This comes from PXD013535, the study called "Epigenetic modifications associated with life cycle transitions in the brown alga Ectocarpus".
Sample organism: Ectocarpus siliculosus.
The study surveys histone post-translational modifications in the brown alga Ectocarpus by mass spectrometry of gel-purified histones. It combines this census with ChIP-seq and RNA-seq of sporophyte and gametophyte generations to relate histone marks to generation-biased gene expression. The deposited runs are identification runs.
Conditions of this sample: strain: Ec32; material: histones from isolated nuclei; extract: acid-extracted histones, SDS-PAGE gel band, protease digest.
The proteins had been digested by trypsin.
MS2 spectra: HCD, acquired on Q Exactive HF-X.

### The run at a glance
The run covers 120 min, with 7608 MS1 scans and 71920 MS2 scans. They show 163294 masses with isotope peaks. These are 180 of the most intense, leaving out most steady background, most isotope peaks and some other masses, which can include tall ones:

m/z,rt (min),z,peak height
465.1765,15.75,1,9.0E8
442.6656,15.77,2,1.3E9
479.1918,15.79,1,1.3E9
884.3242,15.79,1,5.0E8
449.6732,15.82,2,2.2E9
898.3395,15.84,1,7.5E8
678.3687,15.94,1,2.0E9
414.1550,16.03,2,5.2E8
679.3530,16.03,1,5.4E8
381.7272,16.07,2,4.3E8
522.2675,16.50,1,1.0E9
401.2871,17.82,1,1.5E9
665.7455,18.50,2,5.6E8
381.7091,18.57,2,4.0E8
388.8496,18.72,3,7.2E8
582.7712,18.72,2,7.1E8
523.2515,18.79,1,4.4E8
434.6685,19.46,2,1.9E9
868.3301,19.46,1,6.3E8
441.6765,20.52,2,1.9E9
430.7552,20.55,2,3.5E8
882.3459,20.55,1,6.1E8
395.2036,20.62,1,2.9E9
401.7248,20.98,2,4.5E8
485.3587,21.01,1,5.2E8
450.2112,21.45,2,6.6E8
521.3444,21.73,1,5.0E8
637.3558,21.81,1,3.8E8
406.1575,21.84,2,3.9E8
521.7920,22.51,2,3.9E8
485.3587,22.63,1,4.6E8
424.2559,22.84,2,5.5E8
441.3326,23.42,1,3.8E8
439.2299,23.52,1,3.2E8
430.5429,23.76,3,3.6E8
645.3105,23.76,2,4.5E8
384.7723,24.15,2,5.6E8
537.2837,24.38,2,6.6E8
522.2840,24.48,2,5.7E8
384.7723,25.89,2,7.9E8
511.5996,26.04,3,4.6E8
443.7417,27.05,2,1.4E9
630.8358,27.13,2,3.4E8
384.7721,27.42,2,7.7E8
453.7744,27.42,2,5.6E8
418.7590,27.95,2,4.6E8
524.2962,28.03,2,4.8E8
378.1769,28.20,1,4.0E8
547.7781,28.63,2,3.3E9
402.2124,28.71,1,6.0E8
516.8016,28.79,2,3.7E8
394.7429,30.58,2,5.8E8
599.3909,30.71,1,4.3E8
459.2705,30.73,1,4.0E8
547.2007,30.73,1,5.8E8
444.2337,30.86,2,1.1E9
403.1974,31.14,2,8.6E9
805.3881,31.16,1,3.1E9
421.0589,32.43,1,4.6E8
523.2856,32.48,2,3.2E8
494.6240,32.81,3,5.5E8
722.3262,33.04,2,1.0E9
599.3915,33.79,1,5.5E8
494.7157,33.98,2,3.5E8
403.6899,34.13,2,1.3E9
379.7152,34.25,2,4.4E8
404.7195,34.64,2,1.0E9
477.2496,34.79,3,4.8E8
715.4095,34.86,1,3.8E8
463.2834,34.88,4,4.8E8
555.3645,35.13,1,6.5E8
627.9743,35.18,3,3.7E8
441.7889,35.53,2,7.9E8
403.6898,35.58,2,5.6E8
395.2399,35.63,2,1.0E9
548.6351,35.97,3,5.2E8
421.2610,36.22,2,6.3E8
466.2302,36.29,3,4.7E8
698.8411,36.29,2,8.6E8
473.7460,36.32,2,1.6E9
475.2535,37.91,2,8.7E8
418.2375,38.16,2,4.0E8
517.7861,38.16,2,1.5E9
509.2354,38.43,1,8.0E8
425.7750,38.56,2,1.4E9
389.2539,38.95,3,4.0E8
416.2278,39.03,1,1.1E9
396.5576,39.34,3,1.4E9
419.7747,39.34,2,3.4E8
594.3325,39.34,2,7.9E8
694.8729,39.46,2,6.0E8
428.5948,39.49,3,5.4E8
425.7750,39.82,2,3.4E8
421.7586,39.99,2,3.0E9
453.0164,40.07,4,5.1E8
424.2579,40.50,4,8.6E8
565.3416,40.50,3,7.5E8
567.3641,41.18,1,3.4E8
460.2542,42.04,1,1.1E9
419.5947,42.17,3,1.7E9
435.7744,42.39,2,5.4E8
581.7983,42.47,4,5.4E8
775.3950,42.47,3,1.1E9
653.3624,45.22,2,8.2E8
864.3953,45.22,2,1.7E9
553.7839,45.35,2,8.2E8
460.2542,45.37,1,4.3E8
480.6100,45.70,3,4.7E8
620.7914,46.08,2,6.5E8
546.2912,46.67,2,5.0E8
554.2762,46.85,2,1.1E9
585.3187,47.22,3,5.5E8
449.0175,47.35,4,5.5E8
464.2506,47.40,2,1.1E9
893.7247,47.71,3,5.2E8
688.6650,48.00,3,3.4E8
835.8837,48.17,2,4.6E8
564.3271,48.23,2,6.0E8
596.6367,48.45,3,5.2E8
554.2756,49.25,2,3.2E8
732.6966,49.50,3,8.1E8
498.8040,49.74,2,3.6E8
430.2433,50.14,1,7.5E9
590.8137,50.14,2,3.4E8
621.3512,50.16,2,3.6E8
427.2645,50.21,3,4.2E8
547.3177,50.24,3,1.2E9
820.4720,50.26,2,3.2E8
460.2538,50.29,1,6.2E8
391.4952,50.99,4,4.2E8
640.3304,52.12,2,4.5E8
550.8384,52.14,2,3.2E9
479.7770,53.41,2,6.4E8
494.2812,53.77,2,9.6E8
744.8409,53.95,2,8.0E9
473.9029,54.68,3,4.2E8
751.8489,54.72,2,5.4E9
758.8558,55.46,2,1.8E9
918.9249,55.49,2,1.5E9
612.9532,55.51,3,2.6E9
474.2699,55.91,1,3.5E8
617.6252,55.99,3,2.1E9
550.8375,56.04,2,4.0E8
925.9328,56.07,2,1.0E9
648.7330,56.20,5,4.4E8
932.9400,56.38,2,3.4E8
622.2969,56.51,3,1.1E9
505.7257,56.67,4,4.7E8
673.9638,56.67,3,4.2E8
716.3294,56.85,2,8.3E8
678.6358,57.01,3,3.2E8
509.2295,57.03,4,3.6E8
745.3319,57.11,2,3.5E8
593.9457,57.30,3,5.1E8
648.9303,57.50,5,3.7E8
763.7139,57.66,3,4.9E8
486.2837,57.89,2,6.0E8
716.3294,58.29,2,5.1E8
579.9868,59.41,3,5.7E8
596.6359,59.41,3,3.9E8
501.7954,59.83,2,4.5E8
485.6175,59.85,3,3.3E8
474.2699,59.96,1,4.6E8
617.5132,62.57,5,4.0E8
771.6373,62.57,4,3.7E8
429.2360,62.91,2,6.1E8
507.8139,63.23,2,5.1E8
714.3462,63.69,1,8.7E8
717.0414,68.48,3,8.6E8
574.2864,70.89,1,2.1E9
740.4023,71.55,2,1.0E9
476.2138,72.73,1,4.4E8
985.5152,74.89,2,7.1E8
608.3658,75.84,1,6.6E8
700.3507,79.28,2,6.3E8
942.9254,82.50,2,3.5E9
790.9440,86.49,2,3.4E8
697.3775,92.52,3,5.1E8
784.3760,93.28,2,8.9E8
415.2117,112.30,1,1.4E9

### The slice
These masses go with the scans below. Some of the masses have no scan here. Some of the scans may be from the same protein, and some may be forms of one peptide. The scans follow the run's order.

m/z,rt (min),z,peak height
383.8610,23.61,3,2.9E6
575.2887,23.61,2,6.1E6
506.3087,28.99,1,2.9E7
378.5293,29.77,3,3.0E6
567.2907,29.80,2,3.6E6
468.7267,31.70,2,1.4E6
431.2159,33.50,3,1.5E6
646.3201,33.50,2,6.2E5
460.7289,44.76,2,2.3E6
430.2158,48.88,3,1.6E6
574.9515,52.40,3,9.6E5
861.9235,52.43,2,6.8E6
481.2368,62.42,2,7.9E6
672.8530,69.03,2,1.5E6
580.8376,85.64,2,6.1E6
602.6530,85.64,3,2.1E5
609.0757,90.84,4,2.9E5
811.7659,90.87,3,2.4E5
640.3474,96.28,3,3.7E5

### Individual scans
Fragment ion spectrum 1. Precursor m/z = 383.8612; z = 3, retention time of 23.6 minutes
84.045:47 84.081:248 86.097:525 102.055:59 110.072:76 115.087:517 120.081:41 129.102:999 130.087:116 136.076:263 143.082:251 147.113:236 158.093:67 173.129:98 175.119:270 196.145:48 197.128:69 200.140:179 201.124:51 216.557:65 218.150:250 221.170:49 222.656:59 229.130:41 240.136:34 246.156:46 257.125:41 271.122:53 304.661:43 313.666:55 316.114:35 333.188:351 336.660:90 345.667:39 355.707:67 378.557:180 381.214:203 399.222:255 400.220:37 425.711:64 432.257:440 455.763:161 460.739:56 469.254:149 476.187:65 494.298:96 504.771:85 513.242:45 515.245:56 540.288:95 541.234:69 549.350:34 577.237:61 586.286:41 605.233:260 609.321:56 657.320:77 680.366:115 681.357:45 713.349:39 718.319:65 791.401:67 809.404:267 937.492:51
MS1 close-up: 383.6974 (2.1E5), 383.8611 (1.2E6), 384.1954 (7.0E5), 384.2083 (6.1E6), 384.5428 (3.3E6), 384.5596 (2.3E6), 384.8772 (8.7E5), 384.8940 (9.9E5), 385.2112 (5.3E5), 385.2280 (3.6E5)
Explained peaks:
| m/z | ion |
|---|---|
| 175.119 | y(1)+ |
| 246.156 | y(2)+ |
| 333.188 | y(3)+ |
| 432.257 | y(4)+ |
| 476.187 | b(4)+ |
| 605.233 | b(5)+ |
| 718.319 | b(6)+ |
| 158.093 | y(1)-NH3+ |
| 229.130 | y(2)-NH3+ |
| 541.234 | b(5)-CH4SO+ |
| 577.237 | a(5)+ |
| 84.045 | E-H2O immonium |
| 86.097 | L/I immonium |
| 102.055 | E immonium |
Plausible peptides: {"GRDM[Oxidation]ELVSAR": "confident"}
Probable second peptide in the scan: AAAKEADLYAK (3+, m/z 384.21): b(2)+ 143.082, y(1)+ 147.113, y(2)+ 218.150, y(3)+ 381.214, y(4)+ 494.298, y(5)+ 609.321, b(7)+ 657.320, y(6)+ 680.366, y(7)+ 809.404

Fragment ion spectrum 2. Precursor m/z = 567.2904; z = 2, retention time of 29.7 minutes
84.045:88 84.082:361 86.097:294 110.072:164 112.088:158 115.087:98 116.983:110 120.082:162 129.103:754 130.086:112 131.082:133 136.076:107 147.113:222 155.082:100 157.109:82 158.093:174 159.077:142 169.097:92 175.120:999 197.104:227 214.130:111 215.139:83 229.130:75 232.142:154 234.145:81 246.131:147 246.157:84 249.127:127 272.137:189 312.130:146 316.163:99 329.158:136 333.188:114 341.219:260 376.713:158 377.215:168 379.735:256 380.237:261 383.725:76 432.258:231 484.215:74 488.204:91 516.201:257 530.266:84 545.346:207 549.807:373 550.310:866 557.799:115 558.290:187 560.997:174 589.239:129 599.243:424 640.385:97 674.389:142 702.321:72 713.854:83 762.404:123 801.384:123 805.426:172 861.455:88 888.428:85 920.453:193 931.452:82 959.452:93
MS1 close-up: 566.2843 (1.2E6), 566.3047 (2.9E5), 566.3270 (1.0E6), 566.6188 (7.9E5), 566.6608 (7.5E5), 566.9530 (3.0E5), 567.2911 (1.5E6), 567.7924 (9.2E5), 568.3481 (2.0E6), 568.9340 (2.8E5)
Relative to scan 1, the neutral mass is about 16.00 Da lighter. Shared peaks include scan 1's y(1)+, y(2)+, y(3)+ and y(4)+. Moved by the same mass: that scan's b(5)+ to 589.239, b(6)+ to 702.321.
Explained peaks:
| m/z | ion |
|---|---|
| 175.120 | y(1)+ |
| 246.157 | y(2)+ |
| 333.188 | y(3)+ |
| 432.258 | y(4)+ |
| 545.346 | y(5)+ |
| 674.389 | y(6)+ |
| 805.426 | y(7)+ |
| 920.453 | y(8)+ |
| 214.130 | b(2)+ |
| 329.158 | b(3)+ |
| 589.239 | b(5)+ |
| 702.321 | b(6)+ |
| 801.384 | b(7)+ |
| 888.428 | b(8)+ |
| 959.452 | b(9)+ |
| 157.109 | y(1)-H2O+ |
| 158.093 | y(1)-NH3+ |
| 229.130 | y(2)-NH3+ |
| 316.163 | y(3)-NH3+ |
| 530.266 | y(9)-NH3++ |
| 197.104 | b(2)-NH3+ |
| 312.130 | b(3)-NH3+ |
| 558.290 | prec-H2O++ |
| 84.045 | E-H2O immonium |
| 86.097 | L/I immonium |
| 112.088 | R-NH3 immonium |
Plausible peptides: {"GRDMELVSAR": "confident"}

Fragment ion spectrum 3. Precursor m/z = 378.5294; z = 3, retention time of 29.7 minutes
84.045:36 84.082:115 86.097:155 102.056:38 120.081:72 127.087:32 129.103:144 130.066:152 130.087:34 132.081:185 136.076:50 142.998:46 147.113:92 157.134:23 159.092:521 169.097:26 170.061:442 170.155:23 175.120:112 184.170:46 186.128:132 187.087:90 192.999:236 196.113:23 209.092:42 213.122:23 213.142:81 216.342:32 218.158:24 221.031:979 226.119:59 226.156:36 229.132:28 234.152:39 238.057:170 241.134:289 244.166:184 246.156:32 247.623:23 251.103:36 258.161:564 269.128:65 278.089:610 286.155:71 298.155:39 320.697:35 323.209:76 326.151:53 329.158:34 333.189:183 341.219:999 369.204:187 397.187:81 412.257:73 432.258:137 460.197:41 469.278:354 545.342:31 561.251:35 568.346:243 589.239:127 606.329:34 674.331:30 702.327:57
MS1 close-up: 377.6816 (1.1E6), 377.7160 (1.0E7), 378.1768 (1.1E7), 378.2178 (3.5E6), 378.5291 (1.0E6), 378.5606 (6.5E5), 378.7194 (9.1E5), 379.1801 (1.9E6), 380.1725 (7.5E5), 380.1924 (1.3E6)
The same neutral mass as scan 2, in a different charge state and at about the same time. Shared peaks include that scan's b(3)+, b(5)+, b(6)+, y(1)+, y(2)+, y(3)+, y(4)+ and y(5)+.
Explained peaks:
| m/z | ion |
|---|---|
| 175.120 | y(1)+ |
| 246.156 | y(2)+ |
| 333.189 | y(3)+ |
| 432.258 | y(4)+ |
| 545.342 | y(5)+ |
| 329.158 | b(3)+ |
| 460.197 | b(4)+ |
| 589.239 | b(5)+ |
| 702.327 | b(6)+ |
| 229.132 | y(2)-NH3+ |
| 674.331 | a(6)+ |
| 84.045 | E-H2O immonium |
| 86.097 | L/I immonium |
| 102.056 | E immonium |
Plausible peptides: {"GRDMELVSAR": "probable"}
Probable second peptide in the scan: WVGAPPK (2+, m/z 377.72): y(1)+ 147.113, y(2)+ 244.166, b(2)+ 286.155, y(3)+ 341.219, y(4)+ 412.257, y(5)+ 469.278, y(6)+ 568.346

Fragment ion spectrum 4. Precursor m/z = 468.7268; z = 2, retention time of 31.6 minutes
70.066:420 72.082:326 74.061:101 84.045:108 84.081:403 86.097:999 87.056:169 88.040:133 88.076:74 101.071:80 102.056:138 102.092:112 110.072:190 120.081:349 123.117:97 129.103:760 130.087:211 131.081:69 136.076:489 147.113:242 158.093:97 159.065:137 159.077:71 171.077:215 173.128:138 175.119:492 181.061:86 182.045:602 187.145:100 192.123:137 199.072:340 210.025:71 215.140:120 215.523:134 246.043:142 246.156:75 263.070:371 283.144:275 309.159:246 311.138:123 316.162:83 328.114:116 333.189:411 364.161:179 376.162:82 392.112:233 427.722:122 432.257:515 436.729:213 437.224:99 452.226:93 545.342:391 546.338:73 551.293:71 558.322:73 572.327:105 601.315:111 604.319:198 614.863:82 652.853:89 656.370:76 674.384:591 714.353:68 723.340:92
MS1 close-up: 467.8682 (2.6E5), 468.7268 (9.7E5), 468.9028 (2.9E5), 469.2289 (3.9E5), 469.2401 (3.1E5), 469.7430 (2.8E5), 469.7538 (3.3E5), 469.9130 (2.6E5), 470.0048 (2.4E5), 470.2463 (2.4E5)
Compared with scan 1, this peptide measures about 213.12 Da lighter. Shared peaks include that scan's y(1)+, y(2)+, y(3)+ and y(4)+. Moved by the same mass: scan 1's b(4)+ to 263.070 (b(2)+ here), b(5)+ to 392.112 (b(3)+ here).
Explained peaks:
| m/z | ion |
|---|---|
| 175.119 | y(1)+ |
| 246.156 | y(2)+ |
| 333.189 | y(3)+ |
| 432.257 | y(4)+ |
| 545.342 | y(5)+ |
| 674.384 | y(6)+ |
| 263.070 | b(2)+ |
| 392.112 | b(3)+ |
| 158.093 | y(1)-NH3+ |
| 316.162 | y(3)-NH3+ |
| 656.370 | y(6)-H2O+ |
| 199.072 | b(2)-CH4SO+ |
| 328.114 | b(3)-CH4SO+ |
| 88.040 | a(1)+ |
| 436.729 | prec-CH4SO++ |
| 72.082 | V immonium |
| 84.045 | E-H2O immonium |
| 86.097 | L/I immonium |
| 102.056 | E immonium |
Plausible peptides: {"DM[Oxidation]ELVSAR": "confident"}

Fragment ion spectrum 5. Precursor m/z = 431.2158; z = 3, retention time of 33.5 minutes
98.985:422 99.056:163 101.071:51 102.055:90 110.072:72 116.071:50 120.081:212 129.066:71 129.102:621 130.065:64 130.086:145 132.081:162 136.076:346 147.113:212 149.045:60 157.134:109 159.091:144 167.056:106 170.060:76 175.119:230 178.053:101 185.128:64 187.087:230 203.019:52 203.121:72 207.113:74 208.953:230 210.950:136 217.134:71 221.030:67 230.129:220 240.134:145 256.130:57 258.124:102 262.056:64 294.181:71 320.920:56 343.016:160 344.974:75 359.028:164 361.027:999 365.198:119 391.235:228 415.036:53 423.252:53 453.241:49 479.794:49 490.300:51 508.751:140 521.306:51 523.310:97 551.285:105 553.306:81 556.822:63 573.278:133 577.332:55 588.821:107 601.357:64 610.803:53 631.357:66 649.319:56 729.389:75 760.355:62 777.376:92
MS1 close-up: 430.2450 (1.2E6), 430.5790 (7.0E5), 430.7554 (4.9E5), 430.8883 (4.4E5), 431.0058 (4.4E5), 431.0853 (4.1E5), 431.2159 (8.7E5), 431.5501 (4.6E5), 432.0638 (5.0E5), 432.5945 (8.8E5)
Explained peaks:
| m/z | ion |
|---|---|
| 147.113 | y(1)+ |
| 294.181 | y(2)+ |
| 391.235 | y(3)+ |
| 649.319 | y(5)+ |
| 777.376 | y(6)+ |
| 453.241 | y(7)++ |
| 610.803 | y(9)++ |
| 258.124 | b(2)+ |
| 129.102 | y(1)-H2O+ |
| 130.086 | y(1)-NH3+ |
| 760.355 | y(6)-NH3+ |
| 508.751 | y(8)-H2O++ |
| 230.129 | a(2)+ |
| 101.071 | Q immonium |
| 102.055 | E immonium |
| 120.081 | F immonium |
| 159.091 | W immonium |
Plausible peptides: {"AWEKQEEPFK": "confident"}

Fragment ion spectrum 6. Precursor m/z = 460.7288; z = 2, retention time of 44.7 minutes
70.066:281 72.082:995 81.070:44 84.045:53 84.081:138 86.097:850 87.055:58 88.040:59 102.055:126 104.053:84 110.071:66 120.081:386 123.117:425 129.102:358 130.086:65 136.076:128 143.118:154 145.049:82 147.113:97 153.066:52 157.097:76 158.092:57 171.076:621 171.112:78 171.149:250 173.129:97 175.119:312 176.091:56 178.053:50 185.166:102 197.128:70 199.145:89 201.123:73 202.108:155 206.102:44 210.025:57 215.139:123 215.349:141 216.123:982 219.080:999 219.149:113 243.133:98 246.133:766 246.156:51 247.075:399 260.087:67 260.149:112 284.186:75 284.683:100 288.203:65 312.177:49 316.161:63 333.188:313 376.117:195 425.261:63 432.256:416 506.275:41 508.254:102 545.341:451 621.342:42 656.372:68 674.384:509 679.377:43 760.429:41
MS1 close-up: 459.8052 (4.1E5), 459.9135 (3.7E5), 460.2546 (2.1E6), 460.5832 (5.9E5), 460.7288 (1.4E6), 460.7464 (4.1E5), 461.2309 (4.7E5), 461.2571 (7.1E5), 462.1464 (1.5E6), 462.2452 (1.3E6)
Relative to scan 4, this peptide measures about 16.00 Da lighter. The peaks in common include scan 4's y(1)+, y(2)+, y(3)+, y(4)+, y(5)+ and y(6)+. Shifted by that mass: scan 4's b(2)+ to 247.075, b(3)+ to 376.117.
Explained peaks:
| m/z | ion |
|---|---|
| 175.119 | y(1)+ |
| 246.156 | y(2)+ |
| 333.188 | y(3)+ |
| 432.256 | y(4)+ |
| 545.341 | y(5)+ |
| 674.384 | y(6)+ |
| 247.075 | b(2)+ |
| 376.117 | b(3)+ |
| 158.092 | y(1)-NH3+ |
| 316.161 | y(3)-NH3+ |
| 656.372 | y(6)-H2O+ |
| 88.040 | a(1)+ |
| 219.080 | a(2)+ |
| 215.139 | internal EL-CO |
| 243.133 | internal EL |
| 72.082 | V immonium |
| 84.045 | E-H2O immonium |
| 86.097 | L/I immonium |
| 102.055 | E immonium |
| 104.053 | M immonium |
Plausible peptides: {"DMELVSAR": "confident"}

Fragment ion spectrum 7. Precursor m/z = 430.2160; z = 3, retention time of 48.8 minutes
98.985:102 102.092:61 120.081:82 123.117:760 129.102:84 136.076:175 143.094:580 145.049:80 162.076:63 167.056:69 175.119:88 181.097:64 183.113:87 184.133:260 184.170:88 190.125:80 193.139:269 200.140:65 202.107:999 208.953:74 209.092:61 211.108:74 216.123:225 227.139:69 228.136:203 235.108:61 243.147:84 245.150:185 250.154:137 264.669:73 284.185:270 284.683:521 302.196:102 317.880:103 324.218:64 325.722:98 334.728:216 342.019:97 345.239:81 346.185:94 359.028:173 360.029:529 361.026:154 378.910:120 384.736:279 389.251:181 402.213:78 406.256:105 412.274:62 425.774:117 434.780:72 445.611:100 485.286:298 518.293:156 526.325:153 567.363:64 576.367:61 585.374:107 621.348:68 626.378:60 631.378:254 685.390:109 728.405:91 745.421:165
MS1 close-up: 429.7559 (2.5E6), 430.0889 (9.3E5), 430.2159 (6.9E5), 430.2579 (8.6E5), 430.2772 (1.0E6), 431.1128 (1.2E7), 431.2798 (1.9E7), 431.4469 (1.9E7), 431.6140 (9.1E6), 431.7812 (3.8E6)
Explained peaks:
| m/z | ion |
|---|---|
| 175.119 | y(1)+ |
| 346.185 | y(4)+ |
| 621.348 | y(6)+ |
| 120.081 | F immonium |
| 136.076 | Y immonium |
Plausible peptides: {"LYDFEFKGGGR": "probable"}

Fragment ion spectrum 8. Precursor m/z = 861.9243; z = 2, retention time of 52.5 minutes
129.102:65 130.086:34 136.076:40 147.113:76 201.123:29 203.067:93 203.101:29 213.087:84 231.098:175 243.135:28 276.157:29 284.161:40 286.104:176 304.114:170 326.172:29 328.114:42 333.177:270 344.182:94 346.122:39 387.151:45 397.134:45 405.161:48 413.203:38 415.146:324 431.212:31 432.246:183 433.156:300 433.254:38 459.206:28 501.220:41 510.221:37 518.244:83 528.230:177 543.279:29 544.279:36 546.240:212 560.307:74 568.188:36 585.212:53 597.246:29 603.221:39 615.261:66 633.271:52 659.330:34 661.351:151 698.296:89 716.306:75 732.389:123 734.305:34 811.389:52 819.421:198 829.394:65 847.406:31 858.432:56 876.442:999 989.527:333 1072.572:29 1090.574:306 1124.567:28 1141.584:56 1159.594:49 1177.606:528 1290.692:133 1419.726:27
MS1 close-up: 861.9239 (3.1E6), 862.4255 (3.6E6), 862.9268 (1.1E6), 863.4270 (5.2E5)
Explained peaks:
| m/z | ion |
|---|---|
| 147.113 | y(1)+ |
| 276.157 | y(2)+ |
| 333.177 | y(3)+ |
| 432.246 | y(4)+ |
| 560.307 | y(5)+ |
| 661.351 | y(6)+ |
| 732.389 | y(7)+ |
| 819.421 | y(8)+ |
| 876.442 | y(9)+ |
| 989.527 | y(10)+ |
| 1090.574 | y(11)+ |
| 1177.606 | y(12)+ |
| 1290.692 | y(13)+ |
| 1419.726 | y(14)+ |
| 203.067 | b(2)+ |
| 304.114 | b(3)+ |
| 433.156 | b(4)+ |
| 546.240 | b(5)+ |
| 633.271 | b(6)+ |
| 847.406 | b(8)+ |
| 129.102 | y(1)-H2O+ |
| 130.086 | y(1)-NH3+ |
| 543.279 | y(5)-NH3+ |
| 858.432 | y(9)-H2O+ |
| 1072.572 | y(11)-H2O+ |
| 1159.594 | y(12)-H2O+ |
| 286.104 | b(3)-H2O+ |
| 415.146 | b(4)-H2O+ |
| 528.230 | b(5)-H2O+ |
| 615.261 | b(6)-H2O+ |
| 716.306 | b(7)-H2O+ |
| 829.394 | b(8)-H2O+ |
| 405.161 | a(4)+ |
| 518.244 | a(5)+ |
| 201.123 | internal LS |
| 203.101 | internal TE-CO |
| 213.087 | internal TE-H2O |
| 231.098 | internal TE |
| 243.135 | internal EL |
| 326.172 | internal TEL-H2O |
| 328.114 | internal DTE-H2O |
| 344.182 | internal TEL |
| 346.122 | internal DTE |
| 431.212 | internal TELS |
| 459.206 | internal DTEL |
Plausible peptides: {"SDTELSTLGSATQVGEK": "confident"}

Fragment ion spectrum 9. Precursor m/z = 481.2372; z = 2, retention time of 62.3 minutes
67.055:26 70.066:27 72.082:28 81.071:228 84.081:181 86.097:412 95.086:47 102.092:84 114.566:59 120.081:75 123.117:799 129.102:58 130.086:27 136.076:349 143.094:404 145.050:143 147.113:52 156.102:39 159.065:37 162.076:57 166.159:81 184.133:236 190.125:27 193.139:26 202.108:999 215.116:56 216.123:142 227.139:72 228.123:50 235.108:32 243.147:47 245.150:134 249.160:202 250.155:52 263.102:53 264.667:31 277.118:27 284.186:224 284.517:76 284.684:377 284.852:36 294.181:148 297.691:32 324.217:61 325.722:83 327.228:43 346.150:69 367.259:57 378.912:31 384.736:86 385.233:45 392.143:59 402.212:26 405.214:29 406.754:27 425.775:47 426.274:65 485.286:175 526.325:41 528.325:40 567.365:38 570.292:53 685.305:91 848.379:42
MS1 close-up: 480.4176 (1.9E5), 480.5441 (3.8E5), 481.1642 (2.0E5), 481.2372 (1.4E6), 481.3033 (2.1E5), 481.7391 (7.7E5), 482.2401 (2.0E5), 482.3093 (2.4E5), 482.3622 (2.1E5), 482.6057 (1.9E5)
Explained peaks:
| m/z | ion |
|---|---|
| 147.113 | y(1)+ |
| 294.181 | y(2)+ |
| 570.292 | y(4)+ |
| 848.379 | y(6)+ |
| 129.102 | y(1)-H2O+ |
| 130.086 | y(1)-NH3+ |
| 405.214 | y(3)-H2O+ |
| 249.160 | a(2)+ |
| 84.081 | K-NH3 immonium |
| 86.097 | L/I immonium |
| 120.081 | F immonium |
| 136.076 | Y immonium |
Plausible peptides: {"LYDFEFK": "confident"}

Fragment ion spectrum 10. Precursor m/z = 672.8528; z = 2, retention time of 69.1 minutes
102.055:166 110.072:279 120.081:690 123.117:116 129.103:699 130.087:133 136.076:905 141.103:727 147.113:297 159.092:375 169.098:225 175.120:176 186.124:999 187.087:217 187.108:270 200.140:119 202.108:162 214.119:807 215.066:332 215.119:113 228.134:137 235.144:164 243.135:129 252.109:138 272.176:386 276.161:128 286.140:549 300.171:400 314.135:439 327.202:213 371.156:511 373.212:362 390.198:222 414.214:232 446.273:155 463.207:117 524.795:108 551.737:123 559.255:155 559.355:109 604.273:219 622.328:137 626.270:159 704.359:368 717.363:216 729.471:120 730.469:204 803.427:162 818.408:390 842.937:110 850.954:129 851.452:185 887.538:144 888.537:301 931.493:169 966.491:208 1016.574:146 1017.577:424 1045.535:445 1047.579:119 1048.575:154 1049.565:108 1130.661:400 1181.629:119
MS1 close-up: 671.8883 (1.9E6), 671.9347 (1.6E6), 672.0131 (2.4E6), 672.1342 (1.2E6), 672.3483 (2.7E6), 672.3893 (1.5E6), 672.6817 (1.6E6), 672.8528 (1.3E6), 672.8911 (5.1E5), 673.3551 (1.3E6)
Explained peaks:
| m/z | ion |
|---|---|
| 147.113 | y(1)+ |
| 373.212 | y(3)+ |
| 604.273 | y(5)+ |
| 717.363 | y(6)+ |
| 818.408 | y(7)+ |
| 931.493 | y(8)+ |
| 1045.535 | y(9)+ |
| 300.171 | b(2)+ |
| 414.214 | b(3)+ |
| 129.103 | y(1)-H2O+ |
| 130.087 | y(1)-NH3+ |
| 272.176 | a(2)+ |
| 102.055 | E immonium |
| 159.092 | W immonium |
Plausible peptides: {"LWNLTLGC[Propionamide]PEK": "likely"}

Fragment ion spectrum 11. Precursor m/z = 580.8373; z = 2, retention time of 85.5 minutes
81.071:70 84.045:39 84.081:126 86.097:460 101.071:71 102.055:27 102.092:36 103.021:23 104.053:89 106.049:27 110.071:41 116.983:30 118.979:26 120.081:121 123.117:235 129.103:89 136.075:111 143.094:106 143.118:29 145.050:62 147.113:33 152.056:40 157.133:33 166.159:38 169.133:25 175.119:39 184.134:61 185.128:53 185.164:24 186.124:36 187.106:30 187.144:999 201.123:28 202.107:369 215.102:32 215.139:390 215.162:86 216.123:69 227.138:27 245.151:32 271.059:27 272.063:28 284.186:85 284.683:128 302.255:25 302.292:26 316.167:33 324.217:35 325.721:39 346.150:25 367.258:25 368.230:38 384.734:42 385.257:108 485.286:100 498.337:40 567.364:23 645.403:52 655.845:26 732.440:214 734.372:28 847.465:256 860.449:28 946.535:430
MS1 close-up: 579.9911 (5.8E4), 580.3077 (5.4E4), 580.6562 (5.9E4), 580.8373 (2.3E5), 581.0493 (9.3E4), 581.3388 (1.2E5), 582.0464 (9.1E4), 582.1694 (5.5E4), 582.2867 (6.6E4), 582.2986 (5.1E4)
Explained peaks:
| m/z | ion |
|---|---|
| 385.257 | y(3)+ |
| 498.337 | y(4)+ |
| 645.403 | y(5)+ |
| 732.440 | y(6)+ |
| 847.465 | y(7)+ |
| 946.535 | y(8)+ |
| 215.139 | b(2)+ |
| 368.230 | y(3)-NH3+ |
| 187.144 | a(2)+ |
| 187.106 | internal VD-CO |
| 215.102 | internal VD |
| 86.097 | L/I immonium |
| 120.081 | F immonium |
Plausible peptides: {"TIVDSFLPRL": "confident"}

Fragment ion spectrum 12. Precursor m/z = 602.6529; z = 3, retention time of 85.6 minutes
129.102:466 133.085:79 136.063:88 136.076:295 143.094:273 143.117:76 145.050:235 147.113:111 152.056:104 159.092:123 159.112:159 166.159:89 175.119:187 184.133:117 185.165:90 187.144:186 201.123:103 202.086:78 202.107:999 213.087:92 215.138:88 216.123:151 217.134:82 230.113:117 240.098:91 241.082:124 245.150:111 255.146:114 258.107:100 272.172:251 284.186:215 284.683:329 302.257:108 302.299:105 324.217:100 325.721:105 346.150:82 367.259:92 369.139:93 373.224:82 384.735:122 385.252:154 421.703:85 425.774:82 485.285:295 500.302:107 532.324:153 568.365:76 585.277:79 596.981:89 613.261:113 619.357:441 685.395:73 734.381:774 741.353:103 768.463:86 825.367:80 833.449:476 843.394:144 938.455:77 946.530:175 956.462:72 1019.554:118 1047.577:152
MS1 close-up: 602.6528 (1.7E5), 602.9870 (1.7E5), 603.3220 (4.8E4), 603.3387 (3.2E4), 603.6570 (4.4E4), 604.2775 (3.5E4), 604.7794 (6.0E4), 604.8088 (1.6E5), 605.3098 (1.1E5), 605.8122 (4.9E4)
Explained peaks:
| m/z | ion |
|---|---|
| 175.119 | y(1)+ |
| 272.172 | y(2)+ |
| 385.252 | y(3)+ |
| 532.324 | y(4)+ |
| 619.357 | y(5)+ |
| 734.381 | y(6)+ |
| 833.449 | y(7)+ |
| 946.530 | y(8)+ |
| 1047.577 | y(9)+ |
| 258.107 | b(2)+ |
| 255.146 | y(2)-NH3+ |
| 240.098 | b(2)-H2O+ |
| 241.082 | b(2)-NH3+ |
| 369.139 | b(3)-H2O+ |
| 613.261 | b(5)-H2O+ |
| 741.353 | b(6)-H2O+ |
| 843.394 | b(7)-NH3+ |
| 421.703 | b(7)-H2O++ |
| 956.462 | b(8)-NH3+ |
| 230.113 | a(2)+ |
| 596.981 | prec-NH3+++ |
| 373.224 | internal PFK |
Plausible peptides: {"QEEPFKTIVDSFLPR": "confident"}

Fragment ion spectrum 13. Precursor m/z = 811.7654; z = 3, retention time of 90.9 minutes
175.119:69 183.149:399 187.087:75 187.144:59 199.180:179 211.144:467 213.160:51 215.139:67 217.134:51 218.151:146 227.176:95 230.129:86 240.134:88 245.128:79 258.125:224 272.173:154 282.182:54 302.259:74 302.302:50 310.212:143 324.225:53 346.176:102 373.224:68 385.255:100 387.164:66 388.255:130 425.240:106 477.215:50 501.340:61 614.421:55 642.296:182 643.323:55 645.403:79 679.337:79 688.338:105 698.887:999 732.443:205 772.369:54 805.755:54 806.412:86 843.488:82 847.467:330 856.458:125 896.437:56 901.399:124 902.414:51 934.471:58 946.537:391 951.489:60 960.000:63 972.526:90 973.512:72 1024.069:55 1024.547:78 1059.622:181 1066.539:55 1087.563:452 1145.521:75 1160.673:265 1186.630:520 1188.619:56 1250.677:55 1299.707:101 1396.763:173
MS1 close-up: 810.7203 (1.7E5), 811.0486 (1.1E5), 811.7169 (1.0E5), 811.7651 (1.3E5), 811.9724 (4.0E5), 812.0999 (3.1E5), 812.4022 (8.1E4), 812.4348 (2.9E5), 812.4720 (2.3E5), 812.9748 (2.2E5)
Compared with scan 11, this peptide measures about 1272.61 Da heavier. Recurring here: scan 11's y(3)+, y(5)+, y(6)+, y(7)+ and y(8)+.
Explained peaks:
| m/z | ion |
|---|---|
| 385.255 | y(3)+ |
| 645.403 | y(5)+ |
| 732.443 | y(6)+ |
| 847.467 | y(7)+ |
| 946.537 | y(8)+ |
| 1059.622 | y(9)+ |
| 1160.673 | y(10)+ |
| 960.000 | y(16)++ |
| 1024.069 | y(17)++ |
| 258.125 | b(2)+ |
| 387.164 | b(3)+ |
| 643.323 | b(5)+ |
| 772.369 | b(6)+ |
| 901.399 | b(7)+ |
| 1145.521 | b(9)+ |
| 951.489 | y(16)-NH3++ |
| 679.337 | b(11)-NH3++ |
| 230.129 | a(2)+ |
| 805.755 | prec-H2O+++ |
| 373.224 | internal PFK |
Plausible peptides: {"AWEKQEEPFKTIVDSFLPRL": "confident"}
Probable second peptide in the scan: LLPLVDENDLIGLAK (2+, m/z 811.97): y(2)+ 218.151, b(2)+ 227.176, y(4)+ 388.255, y(5)+ 501.340, y(6)+ 614.421, y(10)+ 1087.563, y(11)+ 1186.630, y(13)+ 1396.763

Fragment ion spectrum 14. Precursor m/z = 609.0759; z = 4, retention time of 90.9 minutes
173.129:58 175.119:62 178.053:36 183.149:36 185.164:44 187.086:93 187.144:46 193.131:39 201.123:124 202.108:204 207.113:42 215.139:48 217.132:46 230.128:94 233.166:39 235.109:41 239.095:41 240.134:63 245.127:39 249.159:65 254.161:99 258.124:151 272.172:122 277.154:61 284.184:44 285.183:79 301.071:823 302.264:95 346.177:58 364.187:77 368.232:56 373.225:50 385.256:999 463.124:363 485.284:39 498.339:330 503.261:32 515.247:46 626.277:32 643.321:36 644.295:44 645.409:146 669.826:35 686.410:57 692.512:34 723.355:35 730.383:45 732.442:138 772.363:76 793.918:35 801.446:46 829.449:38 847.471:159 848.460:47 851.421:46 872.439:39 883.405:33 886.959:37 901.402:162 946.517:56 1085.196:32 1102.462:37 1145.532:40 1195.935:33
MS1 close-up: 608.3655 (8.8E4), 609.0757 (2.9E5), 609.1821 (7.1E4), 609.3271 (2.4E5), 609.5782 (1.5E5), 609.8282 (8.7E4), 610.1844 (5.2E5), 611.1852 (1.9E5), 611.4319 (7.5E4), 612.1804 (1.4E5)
Same neutral mass as scan 13, in a different charge state and at about the same time. The peaks in common include that scan's b(6)+, b(7)+, b(9)+, y(3)+, y(5)+, y(6)+, y(7)+ and y(8)+.
Explained peaks:
| m/z | ion |
|---|---|
| 385.256 | y(3)+ |
| 193.131 | y(3)++ |
| 498.339 | y(4)+ |
| 645.409 | y(5)+ |
| 732.442 | y(6)+ |
| 847.471 | y(7)+ |
| 946.517 | y(8)+ |
| 258.124 | b(2)+ |
| 643.321 | b(5)+ |
| 772.363 | b(6)+ |
| 901.402 | b(7)+ |
| 1145.532 | b(9)+ |
| 793.918 | b(13)++ |
| 851.421 | b(14)++ |
| 368.232 | y(3)-NH3+ |
| 829.449 | y(7)-H2O+ |
| 883.405 | b(7)-H2O+ |
| 230.128 | a(2)+ |
| 187.144 | internal TI-CO |
| 207.113 | internal SF-CO |
| 215.139 | internal TI |
| 217.132 | internal PF-CO |
| 235.109 | internal SF |
| 245.127 | internal PF |
| 254.161 | internal PR |
| 373.225 | internal PFK |
| 515.247 | internal EKQE |
Plausible peptides: {"AWEKQEEPFKTIVDSFLPRL": "confident"}

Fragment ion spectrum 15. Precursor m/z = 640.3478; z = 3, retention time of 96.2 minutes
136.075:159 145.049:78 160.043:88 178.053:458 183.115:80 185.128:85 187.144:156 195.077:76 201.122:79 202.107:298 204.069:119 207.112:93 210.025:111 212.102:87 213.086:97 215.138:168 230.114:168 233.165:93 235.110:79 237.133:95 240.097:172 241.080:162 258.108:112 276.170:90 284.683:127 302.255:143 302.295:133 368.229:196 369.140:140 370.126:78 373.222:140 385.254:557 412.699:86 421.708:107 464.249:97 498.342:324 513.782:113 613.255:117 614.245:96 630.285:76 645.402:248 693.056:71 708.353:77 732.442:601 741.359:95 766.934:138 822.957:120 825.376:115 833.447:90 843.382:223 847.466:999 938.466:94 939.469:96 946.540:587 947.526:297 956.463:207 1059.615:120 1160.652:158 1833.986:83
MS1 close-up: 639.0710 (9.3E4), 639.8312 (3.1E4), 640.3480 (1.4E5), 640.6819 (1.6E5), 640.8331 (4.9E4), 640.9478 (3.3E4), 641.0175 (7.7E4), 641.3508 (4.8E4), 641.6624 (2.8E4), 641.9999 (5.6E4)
Compared with scan 12, the neutral mass is about 113.08 Da heavier. Recurring here: that scan's b(2)+. Moved by the same mass: that scan's y(2)+ to 385.254 (y(3)+ here), y(3)+ to 498.342 (y(4)+ here), y(4)+ to 645.402 (y(5)+ here), y(5)+ to 732.442 (y(6)+ here), y(6)+ to 847.466 (y(7)+ here).
Explained peaks:
| m/z | ion |
|---|---|
| 385.254 | y(3)+ |
| 498.342 | y(4)+ |
| 645.402 | y(5)+ |
| 732.442 | y(6)+ |
| 847.466 | y(7)+ |
| 946.540 | y(8)+ |
| 1059.615 | y(9)+ |
| 1160.652 | y(10)+ |
| 766.934 | y(13)++ |
| 258.108 | b(2)+ |
| 368.229 | y(3)-NH3+ |
| 822.957 | y(14)-NH3++ |
| 240.097 | b(2)-H2O+ |
| 241.080 | b(2)-NH3+ |
| 369.140 | b(3)-H2O+ |
| 370.126 | b(3)-NH3+ |
| 613.255 | b(5)-H2O+ |
| 614.245 | b(5)-NH3+ |
| 741.359 | b(6)-H2O+ |
| 843.382 | b(7)-NH3+ |
| 421.708 | b(7)-H2O++ |
| 956.463 | b(8)-NH3+ |
| 230.114 | a(2)+ |
| 187.144 | internal TI-CO |
| 215.138 | internal TI |
| 276.170 | internal FK |
| 373.222 | internal PFK |
Plausible peptides: {"QEEPFKTIVDSFLPRL": "confident"}

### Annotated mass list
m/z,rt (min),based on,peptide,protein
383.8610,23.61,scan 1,GRDM[Oxidation]ELVSAR,Photosystem II oxygen evolution complex protein PsbP (D8LJF7)
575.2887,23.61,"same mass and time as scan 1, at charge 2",GRDM[Oxidation]ELVSAR,Photosystem II oxygen evolution complex protein PsbP (D8LJF7)
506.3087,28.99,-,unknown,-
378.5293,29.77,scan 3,GRDMELVSAR,Photosystem II oxygen evolution complex protein PsbP (D8LJF7)
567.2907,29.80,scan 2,GRDMELVSAR,Photosystem II oxygen evolution complex protein PsbP (D8LJF7)
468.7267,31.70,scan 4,DM[Oxidation]ELVSAR,Photosystem II oxygen evolution complex protein PsbP (D8LJF7)
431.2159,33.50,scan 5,AWEKQEEPFK,Photosystem II oxygen evolution complex protein PsbP (D8LJF7)
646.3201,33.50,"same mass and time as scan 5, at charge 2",AWEKQEEPFK,Photosystem II oxygen evolution complex protein PsbP (D8LJF7)
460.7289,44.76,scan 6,DMELVSAR,Photosystem II oxygen evolution complex protein PsbP (D8LJF7)
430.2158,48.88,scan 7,LYDFEFKGGGR,Photosystem II oxygen evolution complex protein PsbP (D8LJF7)
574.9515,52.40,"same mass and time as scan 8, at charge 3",SDTELSTLGSATQVGEK,Photosystem II oxygen evolution complex protein PsbP (D8LJF7)
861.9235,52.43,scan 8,SDTELSTLGSATQVGEK,Photosystem II oxygen evolution complex protein PsbP (D8LJF7)
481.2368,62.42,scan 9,LYDFEFK,Photosystem II oxygen evolution complex protein PsbP (D8LJF7)
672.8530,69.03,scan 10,LWNLTLGC[Propionamide]PEK (uncertain),"Photosystem II oxygen evolution complex protein PsbP (D8LJF7), if the peptide is right"
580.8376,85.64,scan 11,TIVDSFLPRL,Photosystem II oxygen evolution complex protein PsbP (D8LJF7)
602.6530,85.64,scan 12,QEEPFKTIVDSFLPR,Photosystem II oxygen evolution complex protein PsbP (D8LJF7)
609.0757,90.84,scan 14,AWEKQEEPFKTIVDSFLPRL,Photosystem II oxygen evolution complex protein PsbP (D8LJF7)
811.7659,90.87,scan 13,AWEKQEEPFKTIVDSFLPRL,Photosystem II oxygen evolution complex protein PsbP (D8LJF7)
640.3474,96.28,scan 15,QEEPFKTIVDSFLPRL,Photosystem II oxygen evolution complex protein PsbP (D8LJF7)

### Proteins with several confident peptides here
- Scans 1, 2, 3, 4, 5, 6, 7, 8, 9, 11, 12, 13, 14 and 15: 10 peptides of Photosystem II oxygen evolution complex protein PsbP (Esi_0254_0023, D8LJF7). These scans cover residues 141-157, 161-170, 179-189 and 213-232 of its 232 residues. Scan 10 may belong here too.